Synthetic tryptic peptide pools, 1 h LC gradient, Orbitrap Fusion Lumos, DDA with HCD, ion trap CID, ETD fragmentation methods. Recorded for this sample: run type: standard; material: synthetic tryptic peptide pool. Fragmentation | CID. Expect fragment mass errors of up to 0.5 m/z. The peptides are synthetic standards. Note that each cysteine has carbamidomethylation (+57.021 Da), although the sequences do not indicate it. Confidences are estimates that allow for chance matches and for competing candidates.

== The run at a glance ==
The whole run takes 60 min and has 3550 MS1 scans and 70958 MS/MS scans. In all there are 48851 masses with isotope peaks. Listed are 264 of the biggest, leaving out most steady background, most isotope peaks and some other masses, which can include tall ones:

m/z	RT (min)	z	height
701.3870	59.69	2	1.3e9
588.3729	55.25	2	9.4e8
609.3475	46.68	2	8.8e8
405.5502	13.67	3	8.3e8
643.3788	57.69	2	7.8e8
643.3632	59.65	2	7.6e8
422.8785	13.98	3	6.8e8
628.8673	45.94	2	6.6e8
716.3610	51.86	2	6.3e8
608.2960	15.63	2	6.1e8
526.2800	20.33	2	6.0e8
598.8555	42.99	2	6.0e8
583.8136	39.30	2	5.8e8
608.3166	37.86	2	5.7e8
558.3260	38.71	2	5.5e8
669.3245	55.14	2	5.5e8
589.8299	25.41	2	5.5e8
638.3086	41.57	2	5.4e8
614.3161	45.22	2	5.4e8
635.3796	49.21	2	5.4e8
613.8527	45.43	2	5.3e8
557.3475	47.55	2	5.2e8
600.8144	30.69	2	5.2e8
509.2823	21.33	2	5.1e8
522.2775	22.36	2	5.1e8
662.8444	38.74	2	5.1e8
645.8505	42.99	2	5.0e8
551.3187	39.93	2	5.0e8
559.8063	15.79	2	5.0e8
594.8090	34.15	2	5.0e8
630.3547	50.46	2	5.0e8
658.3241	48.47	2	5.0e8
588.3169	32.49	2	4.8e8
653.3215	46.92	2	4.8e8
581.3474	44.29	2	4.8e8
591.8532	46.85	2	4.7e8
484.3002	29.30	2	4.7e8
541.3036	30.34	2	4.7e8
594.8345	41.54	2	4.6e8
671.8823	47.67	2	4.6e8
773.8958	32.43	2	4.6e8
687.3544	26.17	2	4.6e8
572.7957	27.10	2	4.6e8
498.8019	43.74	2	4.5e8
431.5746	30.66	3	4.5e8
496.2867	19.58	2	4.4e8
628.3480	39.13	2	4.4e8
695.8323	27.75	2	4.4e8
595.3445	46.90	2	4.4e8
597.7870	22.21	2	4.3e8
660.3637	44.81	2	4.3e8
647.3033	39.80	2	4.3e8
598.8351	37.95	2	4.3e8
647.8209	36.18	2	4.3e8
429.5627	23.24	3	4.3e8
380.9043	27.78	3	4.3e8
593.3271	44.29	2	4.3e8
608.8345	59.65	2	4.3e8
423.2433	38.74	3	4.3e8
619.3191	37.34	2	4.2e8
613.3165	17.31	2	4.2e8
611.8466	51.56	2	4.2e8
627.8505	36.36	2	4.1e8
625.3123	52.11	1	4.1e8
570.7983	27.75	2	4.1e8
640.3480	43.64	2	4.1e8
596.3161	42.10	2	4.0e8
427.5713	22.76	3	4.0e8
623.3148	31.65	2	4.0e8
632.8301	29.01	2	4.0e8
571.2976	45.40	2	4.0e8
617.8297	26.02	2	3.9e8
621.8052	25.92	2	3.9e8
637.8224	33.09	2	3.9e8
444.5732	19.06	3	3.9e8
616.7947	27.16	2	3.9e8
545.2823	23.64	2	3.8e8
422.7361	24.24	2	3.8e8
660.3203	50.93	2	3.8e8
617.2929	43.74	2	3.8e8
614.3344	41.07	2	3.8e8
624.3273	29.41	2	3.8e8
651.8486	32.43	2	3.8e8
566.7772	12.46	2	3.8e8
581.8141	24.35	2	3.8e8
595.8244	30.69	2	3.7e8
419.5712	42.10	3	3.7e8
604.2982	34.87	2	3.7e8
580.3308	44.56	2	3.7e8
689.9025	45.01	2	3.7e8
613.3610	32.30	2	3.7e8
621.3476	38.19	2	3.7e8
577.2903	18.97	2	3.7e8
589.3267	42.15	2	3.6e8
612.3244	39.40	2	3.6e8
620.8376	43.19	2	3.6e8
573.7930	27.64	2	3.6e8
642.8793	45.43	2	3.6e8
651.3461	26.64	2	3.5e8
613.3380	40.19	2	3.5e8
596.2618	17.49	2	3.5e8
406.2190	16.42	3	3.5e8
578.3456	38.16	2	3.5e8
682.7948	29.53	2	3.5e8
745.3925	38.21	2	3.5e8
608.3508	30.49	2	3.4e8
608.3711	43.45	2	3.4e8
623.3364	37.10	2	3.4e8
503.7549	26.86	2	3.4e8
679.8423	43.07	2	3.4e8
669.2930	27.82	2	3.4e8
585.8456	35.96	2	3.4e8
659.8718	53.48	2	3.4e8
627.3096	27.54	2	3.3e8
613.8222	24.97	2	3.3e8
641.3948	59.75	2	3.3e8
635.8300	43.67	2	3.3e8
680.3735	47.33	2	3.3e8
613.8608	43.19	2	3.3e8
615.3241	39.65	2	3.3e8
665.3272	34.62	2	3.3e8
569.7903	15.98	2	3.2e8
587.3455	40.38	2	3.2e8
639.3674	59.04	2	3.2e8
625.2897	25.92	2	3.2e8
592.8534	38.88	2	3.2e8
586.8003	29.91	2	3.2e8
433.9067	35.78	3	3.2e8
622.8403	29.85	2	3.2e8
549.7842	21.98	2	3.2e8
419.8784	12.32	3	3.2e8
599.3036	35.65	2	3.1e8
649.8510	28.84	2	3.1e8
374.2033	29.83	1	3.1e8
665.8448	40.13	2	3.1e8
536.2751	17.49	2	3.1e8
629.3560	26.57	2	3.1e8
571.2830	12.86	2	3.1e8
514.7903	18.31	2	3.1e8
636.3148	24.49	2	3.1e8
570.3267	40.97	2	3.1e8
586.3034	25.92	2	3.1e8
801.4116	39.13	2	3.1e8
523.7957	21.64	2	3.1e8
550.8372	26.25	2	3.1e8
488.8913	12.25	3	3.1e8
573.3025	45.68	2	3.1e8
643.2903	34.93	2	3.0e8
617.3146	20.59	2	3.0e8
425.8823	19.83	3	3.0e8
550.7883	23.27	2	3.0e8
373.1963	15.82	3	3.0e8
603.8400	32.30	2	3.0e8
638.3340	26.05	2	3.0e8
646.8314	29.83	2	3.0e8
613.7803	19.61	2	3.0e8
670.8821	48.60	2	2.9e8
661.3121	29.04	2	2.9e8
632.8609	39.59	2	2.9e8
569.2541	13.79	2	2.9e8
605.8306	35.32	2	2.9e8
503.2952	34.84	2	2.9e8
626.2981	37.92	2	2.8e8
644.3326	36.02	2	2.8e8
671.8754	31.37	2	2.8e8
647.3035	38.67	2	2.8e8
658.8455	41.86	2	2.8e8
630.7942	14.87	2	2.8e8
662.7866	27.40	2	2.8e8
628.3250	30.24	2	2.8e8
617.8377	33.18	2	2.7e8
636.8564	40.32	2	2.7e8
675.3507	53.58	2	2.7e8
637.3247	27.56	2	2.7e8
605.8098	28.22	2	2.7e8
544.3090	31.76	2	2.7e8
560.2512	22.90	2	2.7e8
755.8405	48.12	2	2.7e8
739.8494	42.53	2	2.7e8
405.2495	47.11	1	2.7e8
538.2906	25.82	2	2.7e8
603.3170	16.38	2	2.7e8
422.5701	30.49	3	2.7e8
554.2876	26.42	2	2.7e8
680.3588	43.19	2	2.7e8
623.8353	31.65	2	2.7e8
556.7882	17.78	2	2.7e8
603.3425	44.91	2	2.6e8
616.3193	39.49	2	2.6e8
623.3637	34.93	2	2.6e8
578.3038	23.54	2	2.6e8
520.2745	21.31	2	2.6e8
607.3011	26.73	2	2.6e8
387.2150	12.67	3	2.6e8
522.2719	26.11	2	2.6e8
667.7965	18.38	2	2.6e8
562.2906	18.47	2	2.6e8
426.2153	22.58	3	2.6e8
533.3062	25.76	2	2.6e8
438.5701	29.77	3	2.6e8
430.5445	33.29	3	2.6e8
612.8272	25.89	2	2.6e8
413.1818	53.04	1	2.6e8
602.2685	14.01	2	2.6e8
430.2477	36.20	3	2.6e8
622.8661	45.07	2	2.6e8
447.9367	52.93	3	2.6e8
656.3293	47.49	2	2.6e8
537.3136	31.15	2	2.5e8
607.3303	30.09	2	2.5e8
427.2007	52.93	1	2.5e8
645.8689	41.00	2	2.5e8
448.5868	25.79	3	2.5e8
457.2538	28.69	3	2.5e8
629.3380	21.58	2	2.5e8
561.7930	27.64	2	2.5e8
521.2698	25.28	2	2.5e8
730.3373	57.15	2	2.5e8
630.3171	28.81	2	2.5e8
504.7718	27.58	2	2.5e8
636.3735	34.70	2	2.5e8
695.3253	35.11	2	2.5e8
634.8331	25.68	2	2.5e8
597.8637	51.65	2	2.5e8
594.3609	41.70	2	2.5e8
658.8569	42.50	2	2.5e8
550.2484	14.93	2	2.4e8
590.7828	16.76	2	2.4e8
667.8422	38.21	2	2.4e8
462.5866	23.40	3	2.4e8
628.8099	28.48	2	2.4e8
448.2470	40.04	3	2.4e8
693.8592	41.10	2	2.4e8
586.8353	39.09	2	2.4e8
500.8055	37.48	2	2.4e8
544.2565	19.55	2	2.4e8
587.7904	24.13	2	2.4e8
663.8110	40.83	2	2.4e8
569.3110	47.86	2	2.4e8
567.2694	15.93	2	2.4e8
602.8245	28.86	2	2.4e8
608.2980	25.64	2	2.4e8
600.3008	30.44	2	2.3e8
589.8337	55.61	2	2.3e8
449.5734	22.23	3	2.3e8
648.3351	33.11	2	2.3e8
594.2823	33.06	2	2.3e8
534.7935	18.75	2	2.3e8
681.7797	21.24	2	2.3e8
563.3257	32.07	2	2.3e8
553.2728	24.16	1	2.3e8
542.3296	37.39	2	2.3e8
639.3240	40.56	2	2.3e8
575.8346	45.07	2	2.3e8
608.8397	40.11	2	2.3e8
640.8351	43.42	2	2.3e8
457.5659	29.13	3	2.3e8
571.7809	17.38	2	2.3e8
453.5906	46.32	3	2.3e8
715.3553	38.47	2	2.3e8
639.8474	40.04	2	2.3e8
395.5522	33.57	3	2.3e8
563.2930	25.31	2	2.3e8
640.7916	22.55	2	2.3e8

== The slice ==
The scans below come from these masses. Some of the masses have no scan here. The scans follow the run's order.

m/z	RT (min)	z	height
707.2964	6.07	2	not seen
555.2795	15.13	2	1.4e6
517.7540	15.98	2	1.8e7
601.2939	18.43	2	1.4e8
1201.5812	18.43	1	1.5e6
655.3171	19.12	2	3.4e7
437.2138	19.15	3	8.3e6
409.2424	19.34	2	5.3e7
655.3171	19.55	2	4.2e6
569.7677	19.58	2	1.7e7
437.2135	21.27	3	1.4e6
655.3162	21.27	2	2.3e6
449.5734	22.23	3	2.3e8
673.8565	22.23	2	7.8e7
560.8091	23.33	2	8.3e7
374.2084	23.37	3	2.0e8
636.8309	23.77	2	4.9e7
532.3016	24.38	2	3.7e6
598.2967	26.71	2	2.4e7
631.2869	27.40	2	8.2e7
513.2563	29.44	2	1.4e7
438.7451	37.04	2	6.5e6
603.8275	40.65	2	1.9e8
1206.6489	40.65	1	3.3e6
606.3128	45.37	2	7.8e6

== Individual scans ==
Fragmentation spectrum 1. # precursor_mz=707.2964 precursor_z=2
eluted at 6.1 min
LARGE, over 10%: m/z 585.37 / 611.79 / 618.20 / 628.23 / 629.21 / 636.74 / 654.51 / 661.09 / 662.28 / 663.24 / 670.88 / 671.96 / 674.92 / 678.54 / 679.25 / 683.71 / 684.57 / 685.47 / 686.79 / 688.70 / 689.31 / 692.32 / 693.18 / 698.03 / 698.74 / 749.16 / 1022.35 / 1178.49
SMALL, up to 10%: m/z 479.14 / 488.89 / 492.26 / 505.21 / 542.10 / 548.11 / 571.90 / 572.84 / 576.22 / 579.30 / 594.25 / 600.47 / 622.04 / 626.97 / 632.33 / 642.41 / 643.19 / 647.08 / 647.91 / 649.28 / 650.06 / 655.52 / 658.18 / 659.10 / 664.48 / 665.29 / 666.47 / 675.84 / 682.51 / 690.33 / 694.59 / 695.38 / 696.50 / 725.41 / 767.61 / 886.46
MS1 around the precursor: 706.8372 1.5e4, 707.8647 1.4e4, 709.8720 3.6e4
Peak assignments: y5 662.28; y6 749.16; y8 1022.35; y9 2+ 585.37; b4 479.14; b5 665.29; y4-NH3 548.11; b5-H2O 647.08; precursor-H2O 2+ 698.03
Ranked matches: {"MLM(ox)SWSPEECK": 0.85, "M(ox)LMSWSPEECK": 0.15}
Positional isomers that this scan does not fully resolve.

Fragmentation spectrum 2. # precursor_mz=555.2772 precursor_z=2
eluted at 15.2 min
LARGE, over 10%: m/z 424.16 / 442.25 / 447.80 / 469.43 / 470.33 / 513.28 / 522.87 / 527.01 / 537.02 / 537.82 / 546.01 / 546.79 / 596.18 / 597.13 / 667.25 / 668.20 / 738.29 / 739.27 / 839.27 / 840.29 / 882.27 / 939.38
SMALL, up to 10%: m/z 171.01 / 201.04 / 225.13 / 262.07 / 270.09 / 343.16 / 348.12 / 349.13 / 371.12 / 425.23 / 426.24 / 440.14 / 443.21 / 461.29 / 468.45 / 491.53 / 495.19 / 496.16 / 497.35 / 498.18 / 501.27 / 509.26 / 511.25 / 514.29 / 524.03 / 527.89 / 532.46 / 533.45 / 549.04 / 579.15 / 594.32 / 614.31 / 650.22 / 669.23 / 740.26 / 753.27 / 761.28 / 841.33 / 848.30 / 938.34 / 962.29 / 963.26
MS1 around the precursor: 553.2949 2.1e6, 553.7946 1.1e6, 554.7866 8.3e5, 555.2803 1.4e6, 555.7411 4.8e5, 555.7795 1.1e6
Peak assignments: y2 262.07; y3 349.13; y4 496.16; y5 597.13; y6 668.20; y7 739.27; y8 840.29; y9 939.38; b2 171.01; b3 270.09; b4 371.12; b5 442.25; b6 513.28; b7 614.31; b8 761.28; b9 848.30; b10 963.26; y5-H2O 579.15; y6-H2O 650.22; b5-H2O 424.16; b6-H2O 495.19; b7-H2O 596.18; a4 343.16; precursor-H2O 2+ 546.01; b5-H2O isotope 425.23; b5 isotope 443.21; b6 isotope 514.29; y6 isotope 669.23; y7 isotope 740.26; y8 isotope 841.33
Ranked matches: {"AVVTAATM(ox)SN(deam)K": 0.99}

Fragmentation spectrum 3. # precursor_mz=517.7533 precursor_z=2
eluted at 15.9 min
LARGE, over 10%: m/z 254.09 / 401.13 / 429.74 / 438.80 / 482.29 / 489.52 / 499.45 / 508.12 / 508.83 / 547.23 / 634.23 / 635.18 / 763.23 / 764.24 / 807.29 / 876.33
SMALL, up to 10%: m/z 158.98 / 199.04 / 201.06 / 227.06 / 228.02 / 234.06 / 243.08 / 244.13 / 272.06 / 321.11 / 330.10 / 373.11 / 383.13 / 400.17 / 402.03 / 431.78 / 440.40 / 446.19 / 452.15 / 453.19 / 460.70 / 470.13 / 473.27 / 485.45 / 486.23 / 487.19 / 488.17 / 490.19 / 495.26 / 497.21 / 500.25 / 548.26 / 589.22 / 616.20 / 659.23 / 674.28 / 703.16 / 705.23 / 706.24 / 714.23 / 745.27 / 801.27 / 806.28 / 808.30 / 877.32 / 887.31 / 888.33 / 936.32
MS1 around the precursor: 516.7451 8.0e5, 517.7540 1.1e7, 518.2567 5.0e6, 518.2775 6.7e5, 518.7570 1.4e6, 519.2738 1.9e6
Peak assignments: y2 234.06; y3 321.11; y5 547.23; y6 634.23; y7 763.23; y8 876.33; y8 2+ 438.80; y9 2+ 482.29; b2 158.98; b3 272.06; b4 401.13; b5 488.17; b7 714.23; b8 801.27; b9 888.33; y6-H2O 616.20; y7-H2O 745.27; y8-H2O 2+ 429.74; b3-H2O 254.09; b4-H2O 383.13; b5-H2O 470.13; precursor-H2O 2+ 508.83; b4 isotope 402.03; y5 isotope 548.26; y6 isotope 635.18; y7 isotope 764.24; y8 isotope 877.32
Ranked matches: {"ASLESPESSK": 0.99}

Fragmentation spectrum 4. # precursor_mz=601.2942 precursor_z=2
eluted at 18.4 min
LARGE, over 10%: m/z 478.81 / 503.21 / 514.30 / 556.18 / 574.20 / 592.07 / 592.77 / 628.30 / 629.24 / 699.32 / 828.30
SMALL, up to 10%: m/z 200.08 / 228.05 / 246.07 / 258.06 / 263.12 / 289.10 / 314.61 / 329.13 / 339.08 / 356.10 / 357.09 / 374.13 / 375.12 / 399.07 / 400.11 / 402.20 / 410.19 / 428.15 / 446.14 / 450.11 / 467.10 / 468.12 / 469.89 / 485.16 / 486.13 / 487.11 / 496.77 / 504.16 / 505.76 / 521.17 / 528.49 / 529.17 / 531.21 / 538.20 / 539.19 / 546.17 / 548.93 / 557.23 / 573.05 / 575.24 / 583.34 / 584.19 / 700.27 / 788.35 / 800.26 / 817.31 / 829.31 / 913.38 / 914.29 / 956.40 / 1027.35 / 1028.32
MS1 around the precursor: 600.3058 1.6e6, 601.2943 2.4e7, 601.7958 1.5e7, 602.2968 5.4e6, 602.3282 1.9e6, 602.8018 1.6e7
Peak assignments: y2 289.10; y3 402.20; y5 628.30; y6 699.32; y7 828.30; y8 956.40; y8 2+ 478.81; b4 374.13; b5 503.21; b6 574.20; b8 800.26; b9 913.38; y8-H2O 2+ 469.89; b3-H2O 228.05; b5-H2O 485.16; b6-H2O 556.18; y9 2+ or y4-NH3 514.30; precursor-H2O 2+ 592.07; b4 isotope 375.12; b5 isotope 504.16; b6 isotope 575.24; y5 isotope 629.24; y6 isotope 700.27; y7 isotope 829.31; b9 isotope 914.29
Ranked matches: {"SSAQEAPELNR": 0.99}

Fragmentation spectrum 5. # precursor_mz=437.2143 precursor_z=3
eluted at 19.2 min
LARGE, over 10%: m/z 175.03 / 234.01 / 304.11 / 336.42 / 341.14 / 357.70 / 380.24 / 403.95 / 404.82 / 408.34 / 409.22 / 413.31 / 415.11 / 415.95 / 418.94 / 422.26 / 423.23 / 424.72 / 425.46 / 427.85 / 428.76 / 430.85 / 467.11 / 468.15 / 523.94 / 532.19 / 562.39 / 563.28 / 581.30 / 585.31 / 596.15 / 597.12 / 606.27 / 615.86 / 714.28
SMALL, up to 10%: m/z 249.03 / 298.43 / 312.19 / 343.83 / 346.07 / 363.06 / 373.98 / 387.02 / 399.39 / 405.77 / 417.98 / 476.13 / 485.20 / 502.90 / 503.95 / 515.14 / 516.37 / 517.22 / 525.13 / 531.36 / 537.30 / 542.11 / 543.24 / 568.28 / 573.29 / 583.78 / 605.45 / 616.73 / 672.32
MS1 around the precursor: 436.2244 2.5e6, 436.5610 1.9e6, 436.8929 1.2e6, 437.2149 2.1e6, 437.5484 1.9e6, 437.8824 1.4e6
Peak assignments: y1 175.03; y2 304.11; y3 467.11; y3 2+ 234.01; y4 596.15; y5 2+ 363.06; y6 2+ 427.85; y7 2+ 485.20; b3 341.14; b5 585.31; b6 714.28; b6 2+ 357.70; b7 2+ 422.26; b8 2+ 503.95; y7-H2O 2+ 476.13; b7-H2O 2+ 413.31; y3 isotope 468.15; y4 isotope 597.12
Ranked matches: {"KIVDEEEYER": 0.99}

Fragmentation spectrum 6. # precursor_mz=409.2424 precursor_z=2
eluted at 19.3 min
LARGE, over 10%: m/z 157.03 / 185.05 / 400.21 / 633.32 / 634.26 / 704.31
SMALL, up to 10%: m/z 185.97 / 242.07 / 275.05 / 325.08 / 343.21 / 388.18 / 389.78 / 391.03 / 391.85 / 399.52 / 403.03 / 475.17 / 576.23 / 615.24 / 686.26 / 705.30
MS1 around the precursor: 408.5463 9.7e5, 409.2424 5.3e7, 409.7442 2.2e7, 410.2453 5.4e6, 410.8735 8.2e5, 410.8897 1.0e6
Peak assignments: y5 475.17; y6 576.23; y7 633.32; y8 704.31; b2 185.05; b3 242.07; b4 343.21; y7-H2O 615.24; y8-H2O 686.26; b4-H2O 325.08; a2 157.03; precursor-H2O 2+ 400.21; y7 isotope 634.26; y8 isotope 705.30
Ranked matches: {"LAGTSLGAK": 0.99}

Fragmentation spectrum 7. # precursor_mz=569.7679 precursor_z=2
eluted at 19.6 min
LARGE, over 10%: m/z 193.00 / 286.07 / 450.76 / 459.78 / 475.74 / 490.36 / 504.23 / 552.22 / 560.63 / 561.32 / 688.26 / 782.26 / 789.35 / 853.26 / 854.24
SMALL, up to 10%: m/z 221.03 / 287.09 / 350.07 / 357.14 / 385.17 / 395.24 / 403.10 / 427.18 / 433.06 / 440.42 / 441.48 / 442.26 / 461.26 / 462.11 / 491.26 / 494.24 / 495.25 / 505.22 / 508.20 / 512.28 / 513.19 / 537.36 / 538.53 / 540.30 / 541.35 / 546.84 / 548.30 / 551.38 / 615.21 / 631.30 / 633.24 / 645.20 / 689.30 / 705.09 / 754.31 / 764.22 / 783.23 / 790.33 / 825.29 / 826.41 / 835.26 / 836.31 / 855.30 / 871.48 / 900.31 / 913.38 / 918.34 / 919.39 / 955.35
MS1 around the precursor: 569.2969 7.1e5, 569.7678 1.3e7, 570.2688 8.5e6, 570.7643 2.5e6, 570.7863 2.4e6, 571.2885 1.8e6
Peak assignments: y3 286.07; y4 357.14; y5 494.24; y6 631.30; y7 688.26; y8 789.35; y8 2+ 395.24; y9 918.34; y9 2+ 459.78; y10 2+ 541.35; b2 221.03; b3 350.07; b6 645.20; b7 782.26; b8 853.26; b9 2+ 475.74; b10 2+ 504.23; y9-H2O 900.31; y9-H2O 2+ 450.76; b4-H2O 433.06; b7-H2O 764.22; b8-H2O 835.26; a2 193.00; a8 825.29; precursor-H2O 2+ 560.63; y7 isotope 689.30; b7 isotope 783.23; y8 isotope 790.33; b8-H2O isotope 836.31; b8 isotope 854.24; y9 isotope 919.39
Ranked matches: {"GYETGHHAPGL": 0.99}

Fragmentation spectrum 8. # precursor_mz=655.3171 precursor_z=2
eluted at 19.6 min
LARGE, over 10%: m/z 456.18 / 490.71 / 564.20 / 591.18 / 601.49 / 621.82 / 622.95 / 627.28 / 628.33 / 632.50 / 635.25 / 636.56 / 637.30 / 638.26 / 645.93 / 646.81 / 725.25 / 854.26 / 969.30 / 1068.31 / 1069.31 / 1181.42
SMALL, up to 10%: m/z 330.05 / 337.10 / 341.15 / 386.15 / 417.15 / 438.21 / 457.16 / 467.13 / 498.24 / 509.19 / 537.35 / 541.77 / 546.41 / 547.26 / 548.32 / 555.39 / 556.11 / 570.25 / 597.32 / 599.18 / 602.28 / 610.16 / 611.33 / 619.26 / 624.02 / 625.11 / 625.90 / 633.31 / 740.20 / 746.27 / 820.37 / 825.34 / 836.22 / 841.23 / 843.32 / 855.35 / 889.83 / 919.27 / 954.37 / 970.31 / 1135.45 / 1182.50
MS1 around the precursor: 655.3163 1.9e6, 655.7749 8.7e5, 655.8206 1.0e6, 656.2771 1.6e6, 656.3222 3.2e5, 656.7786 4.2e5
Peak assignments: y3 467.13; y5 725.25; y6 854.26; y7 969.30; y8 1068.31; y9 1181.42; y9 2+ 591.18; b3 341.15; b4 456.18; b7 843.32; b9 1135.45; y6-H2O 836.22; b4-H2O 438.21; b7-H2O 825.34; precursor-H2O 2+ 645.93; b4 isotope 457.16; y6 isotope 855.35; y7 isotope 970.31; y8 isotope 1069.31; y9 isotope 1182.50
Ranked matches: {"KIVDEEEYER": 0.99}

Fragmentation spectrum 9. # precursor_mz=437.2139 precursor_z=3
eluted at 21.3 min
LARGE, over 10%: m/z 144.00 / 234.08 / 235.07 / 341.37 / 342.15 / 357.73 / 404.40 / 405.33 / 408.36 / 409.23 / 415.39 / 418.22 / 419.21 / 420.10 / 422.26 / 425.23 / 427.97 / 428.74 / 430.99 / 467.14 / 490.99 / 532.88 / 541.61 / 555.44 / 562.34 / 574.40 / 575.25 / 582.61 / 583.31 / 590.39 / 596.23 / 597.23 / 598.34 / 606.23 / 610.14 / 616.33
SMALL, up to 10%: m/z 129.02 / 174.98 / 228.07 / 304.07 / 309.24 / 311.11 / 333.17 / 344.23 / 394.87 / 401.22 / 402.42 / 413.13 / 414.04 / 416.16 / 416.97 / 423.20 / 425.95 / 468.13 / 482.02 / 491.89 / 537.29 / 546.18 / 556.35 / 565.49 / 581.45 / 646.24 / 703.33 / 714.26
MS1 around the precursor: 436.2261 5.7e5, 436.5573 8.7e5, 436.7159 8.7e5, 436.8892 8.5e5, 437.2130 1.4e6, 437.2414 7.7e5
The same precursor as scan 5, but 2 min later. Recurring here: that scan's b6, b6 2+, b7 2+, y1, y2, y3, y4 and y6 2+.
Peak assignments: y1 174.98; y2 304.07; y3 467.14; y4 596.23; y6 2+ 427.97; b3 341.37; b6 714.26; b6 2+ 357.73; b7 2+ 422.26; y3 isotope 468.13; y4 isotope 597.23
Ranked matches: {"KIVDEEEYER": 0.98}

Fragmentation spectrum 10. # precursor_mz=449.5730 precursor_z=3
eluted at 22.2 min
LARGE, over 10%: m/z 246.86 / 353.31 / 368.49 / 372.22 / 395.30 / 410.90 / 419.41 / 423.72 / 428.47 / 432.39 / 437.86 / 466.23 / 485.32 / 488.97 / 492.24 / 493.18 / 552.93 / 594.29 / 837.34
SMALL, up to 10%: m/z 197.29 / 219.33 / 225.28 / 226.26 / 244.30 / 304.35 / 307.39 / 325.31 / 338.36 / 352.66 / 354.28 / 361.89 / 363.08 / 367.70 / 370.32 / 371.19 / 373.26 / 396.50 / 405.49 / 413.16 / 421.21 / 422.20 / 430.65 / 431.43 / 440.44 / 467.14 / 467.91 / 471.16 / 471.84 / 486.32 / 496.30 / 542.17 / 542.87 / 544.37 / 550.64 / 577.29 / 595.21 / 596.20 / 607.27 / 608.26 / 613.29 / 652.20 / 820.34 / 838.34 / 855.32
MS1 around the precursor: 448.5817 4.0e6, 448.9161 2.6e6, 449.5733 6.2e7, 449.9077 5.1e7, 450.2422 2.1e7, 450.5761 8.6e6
Peak assignments: y2 338.36; y3 395.30; y4 492.24; y4 2+ 246.86; y5 607.27; y5 2+ 304.35; y6 2+ 368.49; y7 2+ 432.39; y8 2+ 488.97; y9 2+ 552.93; b7 2+ 428.47; b4-H2O 466.23; b5-H2O 594.29; b6-H2O 2+ 361.89; b7-H2O 2+ 419.41; b8-H2O 2+ 467.91; y7-NH3 2+ or y7-H2O 2+ 423.72; y3 isotope 396.50; b4-H2O isotope 467.14; y4 isotope 493.18; b5-H2O isotope 595.21; y5 isotope 608.26
Ranked matches: {"EIQLQKDPGYR": 0.99}

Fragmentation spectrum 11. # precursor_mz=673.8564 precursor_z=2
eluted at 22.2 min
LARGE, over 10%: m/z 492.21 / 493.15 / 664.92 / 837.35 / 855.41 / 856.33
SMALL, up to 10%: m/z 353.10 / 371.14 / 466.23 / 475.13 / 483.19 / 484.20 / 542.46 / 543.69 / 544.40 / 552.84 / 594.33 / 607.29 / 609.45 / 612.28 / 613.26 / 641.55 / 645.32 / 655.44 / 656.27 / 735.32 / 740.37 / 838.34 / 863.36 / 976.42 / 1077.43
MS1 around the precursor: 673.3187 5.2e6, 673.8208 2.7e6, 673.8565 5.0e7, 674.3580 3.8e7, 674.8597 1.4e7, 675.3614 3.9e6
Same neutral mass as scan 10, at another charge and at about the same time. Recurring here: scan 10's y4, y5 and y9 2+.
Peak assignments: y4 492.21; y5 607.29; y6 735.32; y7 863.36; y8 976.42; y9 2+ 552.84; y10 2+ 609.45; b3 371.14; b4 484.20; b5 612.28; b6 740.37; b7 855.41; b3-H2O 353.10; b4-H2O 466.23; b5-H2O 594.33; b7-H2O 837.35; precursor-H2O 2+ 664.92; y4 isotope 493.15; b5 isotope 613.26; b7 isotope 856.33
Ranked matches: {"EIQLQKDPGYR": 0.99}

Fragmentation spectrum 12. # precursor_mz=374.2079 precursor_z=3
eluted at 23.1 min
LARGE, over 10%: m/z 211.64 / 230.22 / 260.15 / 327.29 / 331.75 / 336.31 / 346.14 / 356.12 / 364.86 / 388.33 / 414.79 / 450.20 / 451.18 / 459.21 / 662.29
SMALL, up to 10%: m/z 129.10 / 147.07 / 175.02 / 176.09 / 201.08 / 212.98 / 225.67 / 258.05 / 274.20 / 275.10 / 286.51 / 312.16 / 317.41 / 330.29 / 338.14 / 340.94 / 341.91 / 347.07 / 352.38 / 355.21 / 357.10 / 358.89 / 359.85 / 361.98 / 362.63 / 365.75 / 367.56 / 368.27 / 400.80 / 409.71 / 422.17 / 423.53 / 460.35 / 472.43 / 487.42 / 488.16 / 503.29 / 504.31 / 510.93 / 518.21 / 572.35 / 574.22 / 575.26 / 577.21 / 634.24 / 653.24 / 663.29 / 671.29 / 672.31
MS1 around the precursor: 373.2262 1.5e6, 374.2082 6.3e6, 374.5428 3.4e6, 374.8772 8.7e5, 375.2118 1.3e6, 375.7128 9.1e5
Peak assignments: y1 147.07; y3 346.14; y4 459.21; y4 2+ 230.22; y5 574.22; y6 671.29; y6 2+ 336.31; b5 450.20; b6 2+ 274.20; b7 662.29; b7 2+ 331.75; b8 2+ 388.33; y2-NH3 258.05; b9-H2O 2+ 414.79; b5 isotope 451.18; y5 isotope 575.26; b7 isotope 663.29; y6 isotope 672.31
Ranked matches: {"AAHGIPDLAQK": 0.99}

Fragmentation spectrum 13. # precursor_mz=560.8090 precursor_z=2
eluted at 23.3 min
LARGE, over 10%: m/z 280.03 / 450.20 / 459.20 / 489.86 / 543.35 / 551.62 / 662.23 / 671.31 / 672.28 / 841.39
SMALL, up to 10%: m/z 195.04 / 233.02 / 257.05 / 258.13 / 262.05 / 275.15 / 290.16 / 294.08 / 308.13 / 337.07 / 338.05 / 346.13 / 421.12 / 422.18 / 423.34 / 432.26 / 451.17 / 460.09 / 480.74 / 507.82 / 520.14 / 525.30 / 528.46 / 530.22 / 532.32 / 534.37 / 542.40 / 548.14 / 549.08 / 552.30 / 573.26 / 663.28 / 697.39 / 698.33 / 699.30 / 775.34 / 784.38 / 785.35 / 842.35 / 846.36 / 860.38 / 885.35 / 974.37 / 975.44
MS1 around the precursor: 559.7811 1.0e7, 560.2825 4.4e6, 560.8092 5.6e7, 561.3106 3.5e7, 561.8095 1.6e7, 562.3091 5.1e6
Same neutral mass as scan 12, in a different charge state and at about the same time. Shared peaks include scan 12's b5, b7, y3, y4 and y6.
Peak assignments: y3 346.13; y4 459.20; y6 671.31; y7 784.38; y8 841.39; y9 2+ 489.86; y10 2+ 525.30; b3 280.03; b4 337.07; b5 450.20; b7 662.23; b8 775.34; b9 846.36; b10 974.37; b3-H2O 262.05; a5 422.18; precursor-H2O 2+ 551.62; b5 isotope 451.17; y4 isotope 460.09; b7 isotope 663.28; y6 isotope 672.28; y7 isotope 785.35; y8 isotope 842.35; b10 isotope 975.44
Ranked matches: {"AAHGIPDLAQK": 0.99}

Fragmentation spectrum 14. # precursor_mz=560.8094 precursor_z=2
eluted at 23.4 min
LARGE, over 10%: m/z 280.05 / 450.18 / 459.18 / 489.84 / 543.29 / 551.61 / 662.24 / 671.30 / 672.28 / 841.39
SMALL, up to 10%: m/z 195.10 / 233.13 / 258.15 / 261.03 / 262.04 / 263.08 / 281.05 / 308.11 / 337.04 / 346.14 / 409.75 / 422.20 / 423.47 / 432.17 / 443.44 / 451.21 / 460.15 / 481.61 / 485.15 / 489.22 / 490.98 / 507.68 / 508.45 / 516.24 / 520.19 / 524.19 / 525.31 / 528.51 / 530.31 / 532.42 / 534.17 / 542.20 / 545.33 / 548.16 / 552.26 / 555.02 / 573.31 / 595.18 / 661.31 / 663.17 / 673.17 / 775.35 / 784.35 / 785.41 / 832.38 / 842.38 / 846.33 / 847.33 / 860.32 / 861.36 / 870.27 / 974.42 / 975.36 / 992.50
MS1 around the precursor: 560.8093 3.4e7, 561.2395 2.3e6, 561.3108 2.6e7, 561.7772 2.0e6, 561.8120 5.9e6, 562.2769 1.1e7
Same precursor as scan 13 and at about the same time. Recurring here: that scan's b9, b10, y4, y6, y7, y8, y9 2+ and y10 2+.
Peak assignments: y4 459.18; y6 671.30; y7 784.35; y8 841.39; y9 2+ 489.84; y10 2+ 525.31; b3 280.05; b4 337.04; b5 450.18; b7 662.24; b8 775.35; b9 846.33; b10 974.42; b3-H2O 262.04; b5-H2O 432.17; a5 422.20; precursor-H2O 2+ 551.61; b5 isotope 451.21; y4 isotope 460.15; b7 isotope 663.17; y6 isotope 672.28; y7 isotope 785.41; y8 isotope 842.38; b9 isotope 847.33; b10 isotope 975.36
Ranked matches: {"AAHGIPDLAQK": 0.99}

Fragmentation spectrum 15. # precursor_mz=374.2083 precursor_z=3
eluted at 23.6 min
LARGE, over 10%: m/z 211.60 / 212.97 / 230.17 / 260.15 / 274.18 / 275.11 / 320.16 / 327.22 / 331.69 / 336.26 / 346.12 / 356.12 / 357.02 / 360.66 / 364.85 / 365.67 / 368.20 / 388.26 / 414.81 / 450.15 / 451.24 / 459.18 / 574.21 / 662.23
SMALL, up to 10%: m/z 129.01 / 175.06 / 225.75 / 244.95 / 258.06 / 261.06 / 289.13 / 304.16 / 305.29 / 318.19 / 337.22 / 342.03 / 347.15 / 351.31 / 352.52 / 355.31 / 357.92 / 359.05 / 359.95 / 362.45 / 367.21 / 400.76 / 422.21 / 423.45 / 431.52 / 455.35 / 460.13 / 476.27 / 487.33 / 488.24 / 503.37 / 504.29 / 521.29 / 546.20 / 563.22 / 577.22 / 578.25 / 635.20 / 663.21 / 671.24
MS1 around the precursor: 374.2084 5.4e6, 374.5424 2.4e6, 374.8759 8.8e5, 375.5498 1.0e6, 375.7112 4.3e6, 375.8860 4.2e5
Same neutral mass as scan 13, in a different charge state and at about the same time. Shared peaks include that scan's b5, b7, y3, y4 and y6.
Peak assignments: y2 275.11; y3 346.12; y4 459.18; y4 2+ 230.17; y5 574.21; y6 671.24; y6 2+ 336.26; b5 450.15; b6 2+ 274.18; b7 662.23; b7 2+ 331.69; b8 2+ 388.26; y2-NH3 258.06; b9-H2O 2+ 414.81; y6-H2O 2+ or y9 3+ 327.22; precursor-H2O 3+ 368.20; b5 isotope 451.24; y4 isotope 460.13; b7 isotope 663.21
Ranked matches: {"AAHGIPDLAQK": 0.99}

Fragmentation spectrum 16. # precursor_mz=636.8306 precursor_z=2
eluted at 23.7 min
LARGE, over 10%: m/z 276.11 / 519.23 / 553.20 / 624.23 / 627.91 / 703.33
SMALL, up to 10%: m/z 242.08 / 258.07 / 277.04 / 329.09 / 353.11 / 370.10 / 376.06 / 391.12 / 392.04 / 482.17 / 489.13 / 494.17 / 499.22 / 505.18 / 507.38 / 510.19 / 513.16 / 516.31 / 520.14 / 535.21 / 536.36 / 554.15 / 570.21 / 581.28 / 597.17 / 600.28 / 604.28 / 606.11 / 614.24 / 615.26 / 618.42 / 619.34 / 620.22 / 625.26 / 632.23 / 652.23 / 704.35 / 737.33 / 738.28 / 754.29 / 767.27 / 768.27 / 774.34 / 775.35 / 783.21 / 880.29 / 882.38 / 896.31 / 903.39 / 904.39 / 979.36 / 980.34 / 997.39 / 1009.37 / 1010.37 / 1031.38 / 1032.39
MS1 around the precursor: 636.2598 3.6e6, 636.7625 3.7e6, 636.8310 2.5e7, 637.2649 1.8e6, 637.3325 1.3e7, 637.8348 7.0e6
Peak assignments: y2 276.11; y3 391.12; y4 519.23; y5 632.23; y6 703.33; y7 774.34; y8 903.39; y9 1031.38; y9 2+ 516.31; b5 570.21; b7 754.29; b8 882.38; b9 997.39; b3-NH3 353.11; b4-NH3 482.17; b5-NH3 553.20; b6-NH3 624.23; b7-NH3 737.33; b9-H2O 979.36; precursor-H2O 2+ 627.91; y3 isotope 392.04; y4 isotope 520.14; b5-NH3 isotope 554.15; b6-NH3 isotope 625.26; y6 isotope 704.35; b7-NH3 isotope 738.28; y7 isotope 775.35; y8 isotope 904.39; y9 isotope 1032.39
Ranked matches: {"QLQEAALQDTR": 0.99}

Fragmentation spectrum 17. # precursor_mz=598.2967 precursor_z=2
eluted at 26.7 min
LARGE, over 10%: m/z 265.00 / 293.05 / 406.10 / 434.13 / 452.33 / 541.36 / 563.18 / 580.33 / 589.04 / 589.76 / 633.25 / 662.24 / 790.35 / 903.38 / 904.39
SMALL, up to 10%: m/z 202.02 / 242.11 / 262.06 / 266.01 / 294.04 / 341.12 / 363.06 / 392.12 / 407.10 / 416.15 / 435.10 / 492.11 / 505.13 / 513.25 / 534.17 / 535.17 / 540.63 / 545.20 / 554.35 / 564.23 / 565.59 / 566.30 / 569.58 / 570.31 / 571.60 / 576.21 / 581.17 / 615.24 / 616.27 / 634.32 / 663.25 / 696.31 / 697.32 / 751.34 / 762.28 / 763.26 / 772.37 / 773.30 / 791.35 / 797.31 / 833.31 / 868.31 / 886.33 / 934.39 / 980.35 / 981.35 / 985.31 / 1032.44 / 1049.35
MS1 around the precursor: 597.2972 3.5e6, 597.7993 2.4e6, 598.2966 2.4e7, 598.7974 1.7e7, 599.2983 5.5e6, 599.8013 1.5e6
Peak assignments: y2 262.06; y3 363.06; y4 434.13; y5 563.18; y6 662.24; y7 790.35; y8 903.38; y8 2+ 452.33; b2 293.05; b3 406.10; b4 534.17; b5 633.25; b6 762.28; b7 833.31; b8 934.39; b9 1049.35; y5-H2O 545.20; y7-H2O 772.37; y7-NH3 773.30; b5-H2O 615.24; b5-NH3 616.27; a2 265.00; precursor-H2O 2+ 589.04; b3 isotope 407.10; y4 isotope 435.10; b4 isotope 535.17; y5 isotope 564.23; b5 isotope 634.32; y6 isotope 663.25; b6 isotope 763.26; y7 isotope 791.35; y8 isotope 904.39
Ranked matches: {"YEIQVEATDK": 0.99}

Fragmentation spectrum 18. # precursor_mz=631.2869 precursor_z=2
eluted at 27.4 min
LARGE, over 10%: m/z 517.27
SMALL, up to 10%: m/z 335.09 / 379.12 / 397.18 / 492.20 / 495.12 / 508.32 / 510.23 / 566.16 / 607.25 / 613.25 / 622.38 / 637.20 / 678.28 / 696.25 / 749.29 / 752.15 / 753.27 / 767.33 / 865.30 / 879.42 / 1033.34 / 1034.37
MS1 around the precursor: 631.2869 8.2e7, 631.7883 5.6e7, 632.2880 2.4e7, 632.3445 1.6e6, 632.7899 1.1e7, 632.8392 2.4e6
Peak assignments: y2 335.09; y3 495.12; y4 566.16; y6 752.15; y7 865.30; y9 1033.34; y9 2+ 517.27; b4 397.18; b5 510.23; b8 767.33; b4-H2O 379.12; b5-H2O 492.20; b6-H2O 607.25; b7-H2O 678.28; b8-H2O 749.29; precursor-H2O 2+ 622.38; y6 isotope 753.27; y9 isotope 1034.37
Ranked matches: {"EVPALDAACCR": 0.99}

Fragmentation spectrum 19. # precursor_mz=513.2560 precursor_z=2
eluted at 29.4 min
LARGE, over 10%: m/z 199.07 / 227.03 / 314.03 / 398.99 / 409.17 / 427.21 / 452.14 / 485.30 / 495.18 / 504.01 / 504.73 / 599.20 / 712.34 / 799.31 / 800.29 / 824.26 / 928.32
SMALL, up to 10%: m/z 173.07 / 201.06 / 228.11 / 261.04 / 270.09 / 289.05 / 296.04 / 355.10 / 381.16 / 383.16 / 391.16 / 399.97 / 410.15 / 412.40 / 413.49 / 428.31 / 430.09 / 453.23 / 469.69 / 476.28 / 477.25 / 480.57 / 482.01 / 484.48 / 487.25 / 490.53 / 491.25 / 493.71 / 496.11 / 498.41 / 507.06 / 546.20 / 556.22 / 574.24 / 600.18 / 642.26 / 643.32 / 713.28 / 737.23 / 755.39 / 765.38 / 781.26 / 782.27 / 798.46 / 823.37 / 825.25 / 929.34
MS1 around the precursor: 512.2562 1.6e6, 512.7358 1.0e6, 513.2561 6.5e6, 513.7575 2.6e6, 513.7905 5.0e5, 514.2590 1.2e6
Peak assignments: y2 289.05; y3 452.14; y4 599.20; y5 712.34; y6 799.31; y7 928.32; b2 227.03; b3 314.03; b4 427.21; b5 574.24; b6 737.23; y6-H2O 781.26; b3-H2O 296.04; b4-H2O 409.17; b5-H2O 556.22; a2 199.07; a5 546.20; precursor-H2O 2+ 504.01; b4-H2O isotope 410.15; y3 isotope 453.23; y4 isotope 600.18; y5 isotope 713.28; y6 isotope 800.29; y7 isotope 929.34
Ranked matches: {"PESIFYNR": 0.99}

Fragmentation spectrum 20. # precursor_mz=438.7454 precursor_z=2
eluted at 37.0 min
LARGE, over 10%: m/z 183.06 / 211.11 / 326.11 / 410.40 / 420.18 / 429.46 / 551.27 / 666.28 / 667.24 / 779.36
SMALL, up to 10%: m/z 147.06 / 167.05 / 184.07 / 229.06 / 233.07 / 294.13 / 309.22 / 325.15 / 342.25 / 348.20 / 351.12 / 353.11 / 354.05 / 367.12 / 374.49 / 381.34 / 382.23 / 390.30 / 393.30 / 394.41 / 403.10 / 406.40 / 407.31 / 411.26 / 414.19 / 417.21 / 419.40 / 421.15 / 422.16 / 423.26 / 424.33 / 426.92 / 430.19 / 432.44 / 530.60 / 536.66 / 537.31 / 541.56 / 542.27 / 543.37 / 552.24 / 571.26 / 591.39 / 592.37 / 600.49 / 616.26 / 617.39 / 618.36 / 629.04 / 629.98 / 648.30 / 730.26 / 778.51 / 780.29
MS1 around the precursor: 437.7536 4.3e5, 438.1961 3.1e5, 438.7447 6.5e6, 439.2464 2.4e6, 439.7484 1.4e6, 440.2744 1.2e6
Peak assignments: no assignments
Ranked matches: no peptide assigned

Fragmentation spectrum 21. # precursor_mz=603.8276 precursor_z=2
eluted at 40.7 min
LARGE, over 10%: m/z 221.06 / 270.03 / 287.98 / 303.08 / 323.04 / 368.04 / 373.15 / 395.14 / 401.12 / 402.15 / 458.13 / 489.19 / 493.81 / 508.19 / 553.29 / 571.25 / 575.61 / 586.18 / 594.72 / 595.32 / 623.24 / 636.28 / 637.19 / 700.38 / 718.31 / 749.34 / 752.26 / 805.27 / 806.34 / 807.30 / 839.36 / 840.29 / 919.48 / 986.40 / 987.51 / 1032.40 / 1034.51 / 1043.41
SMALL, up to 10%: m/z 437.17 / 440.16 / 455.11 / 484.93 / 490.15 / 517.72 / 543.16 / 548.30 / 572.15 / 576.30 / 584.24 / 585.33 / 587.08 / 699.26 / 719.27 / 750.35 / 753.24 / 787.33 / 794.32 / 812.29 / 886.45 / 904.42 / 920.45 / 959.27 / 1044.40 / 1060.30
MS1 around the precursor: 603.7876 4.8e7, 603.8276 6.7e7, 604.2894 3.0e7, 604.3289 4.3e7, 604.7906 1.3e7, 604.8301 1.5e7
Peak assignments: y2 303.08; y3 402.15; y4 489.19; y5 636.28; y6 749.34; y7 806.34; y8 919.48; y9 1034.51; y9 2+ 517.72; b3 287.98; b4 401.12; b5 458.13; b6 571.25; b7 718.31; b8 805.27; b9 904.42; b10 1032.40; b3-H2O 270.03; b5-H2O 440.16; b6-H2O 553.29; b7-H2O 700.38; b8-H2O 787.33; b9-H2O 886.45; a4 373.15; a6 543.16; precursor-H2O 2+ 594.72; y4 isotope 490.15; b6 isotope 572.15; y5 isotope 637.19; b7 isotope 719.27; y6 isotope 750.35; y7 isotope 807.30; y8 isotope 920.45
Ranked matches: {"ATDLGLFSVQR": 0.99}

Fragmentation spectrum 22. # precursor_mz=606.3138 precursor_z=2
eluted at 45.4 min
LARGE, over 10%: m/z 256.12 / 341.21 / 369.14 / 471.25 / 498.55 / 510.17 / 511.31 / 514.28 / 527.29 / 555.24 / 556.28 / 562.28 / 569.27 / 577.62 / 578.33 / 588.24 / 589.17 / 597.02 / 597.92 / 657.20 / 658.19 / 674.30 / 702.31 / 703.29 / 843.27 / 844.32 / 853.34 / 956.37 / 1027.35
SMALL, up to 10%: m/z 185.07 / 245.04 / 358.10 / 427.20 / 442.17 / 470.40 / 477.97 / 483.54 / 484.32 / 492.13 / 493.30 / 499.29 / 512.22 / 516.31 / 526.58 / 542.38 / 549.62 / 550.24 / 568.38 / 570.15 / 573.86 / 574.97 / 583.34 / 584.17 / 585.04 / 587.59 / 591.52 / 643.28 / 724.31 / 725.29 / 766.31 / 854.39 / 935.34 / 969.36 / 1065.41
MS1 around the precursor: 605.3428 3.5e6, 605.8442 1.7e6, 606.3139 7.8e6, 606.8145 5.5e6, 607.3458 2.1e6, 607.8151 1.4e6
Peak assignments: y4 510.17; y5 657.20; y6 843.27; y7 956.37; y8 1027.35; y8 2+ 514.28; y9 2+ 549.62; b2 185.07; b3 256.12; b4 369.14; b5 555.24; b6 702.31; b9 1065.41; y4-H2O 492.13; a4 341.21; a5 527.29; a6 674.30; precursor-H2O 2+ 597.02; y4 isotope 511.31; b5 isotope 556.28; y5 isotope 658.19; b6 isotope 703.29; y6 isotope 844.32
Ranked matches: {"LAALWFPEHQ": 0.99}

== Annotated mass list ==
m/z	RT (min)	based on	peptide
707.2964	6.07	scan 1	MLM(ox)SWSPEECK (site uncertain)
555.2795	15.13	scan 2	AVVTAATM(ox)SN(deam)K
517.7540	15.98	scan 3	ASLESPESSK
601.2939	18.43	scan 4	SSAQEAPELNR
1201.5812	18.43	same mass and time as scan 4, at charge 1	SSAQEAPELNR
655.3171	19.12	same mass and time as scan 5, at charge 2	KIVDEEEYER
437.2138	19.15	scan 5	KIVDEEEYER
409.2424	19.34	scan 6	LAGTSLGAK
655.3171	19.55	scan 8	KIVDEEEYER
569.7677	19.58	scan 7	GYETGHHAPGL
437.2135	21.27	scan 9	KIVDEEEYER
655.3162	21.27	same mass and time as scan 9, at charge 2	KIVDEEEYER
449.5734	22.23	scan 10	EIQLQKDPGYR
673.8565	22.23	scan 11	EIQLQKDPGYR
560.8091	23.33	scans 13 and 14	AAHGIPDLAQK
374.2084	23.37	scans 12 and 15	AAHGIPDLAQK
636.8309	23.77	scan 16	QLQEAALQDTR
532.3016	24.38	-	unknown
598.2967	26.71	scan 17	YEIQVEATDK
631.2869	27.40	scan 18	EVPALDAACCR
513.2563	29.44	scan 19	PESIFYNR
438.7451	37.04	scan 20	unknown
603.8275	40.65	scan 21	ATDLGLFSVQR
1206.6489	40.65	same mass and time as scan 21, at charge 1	ATDLGLFSVQR
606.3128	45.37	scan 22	LAALWFPEHQ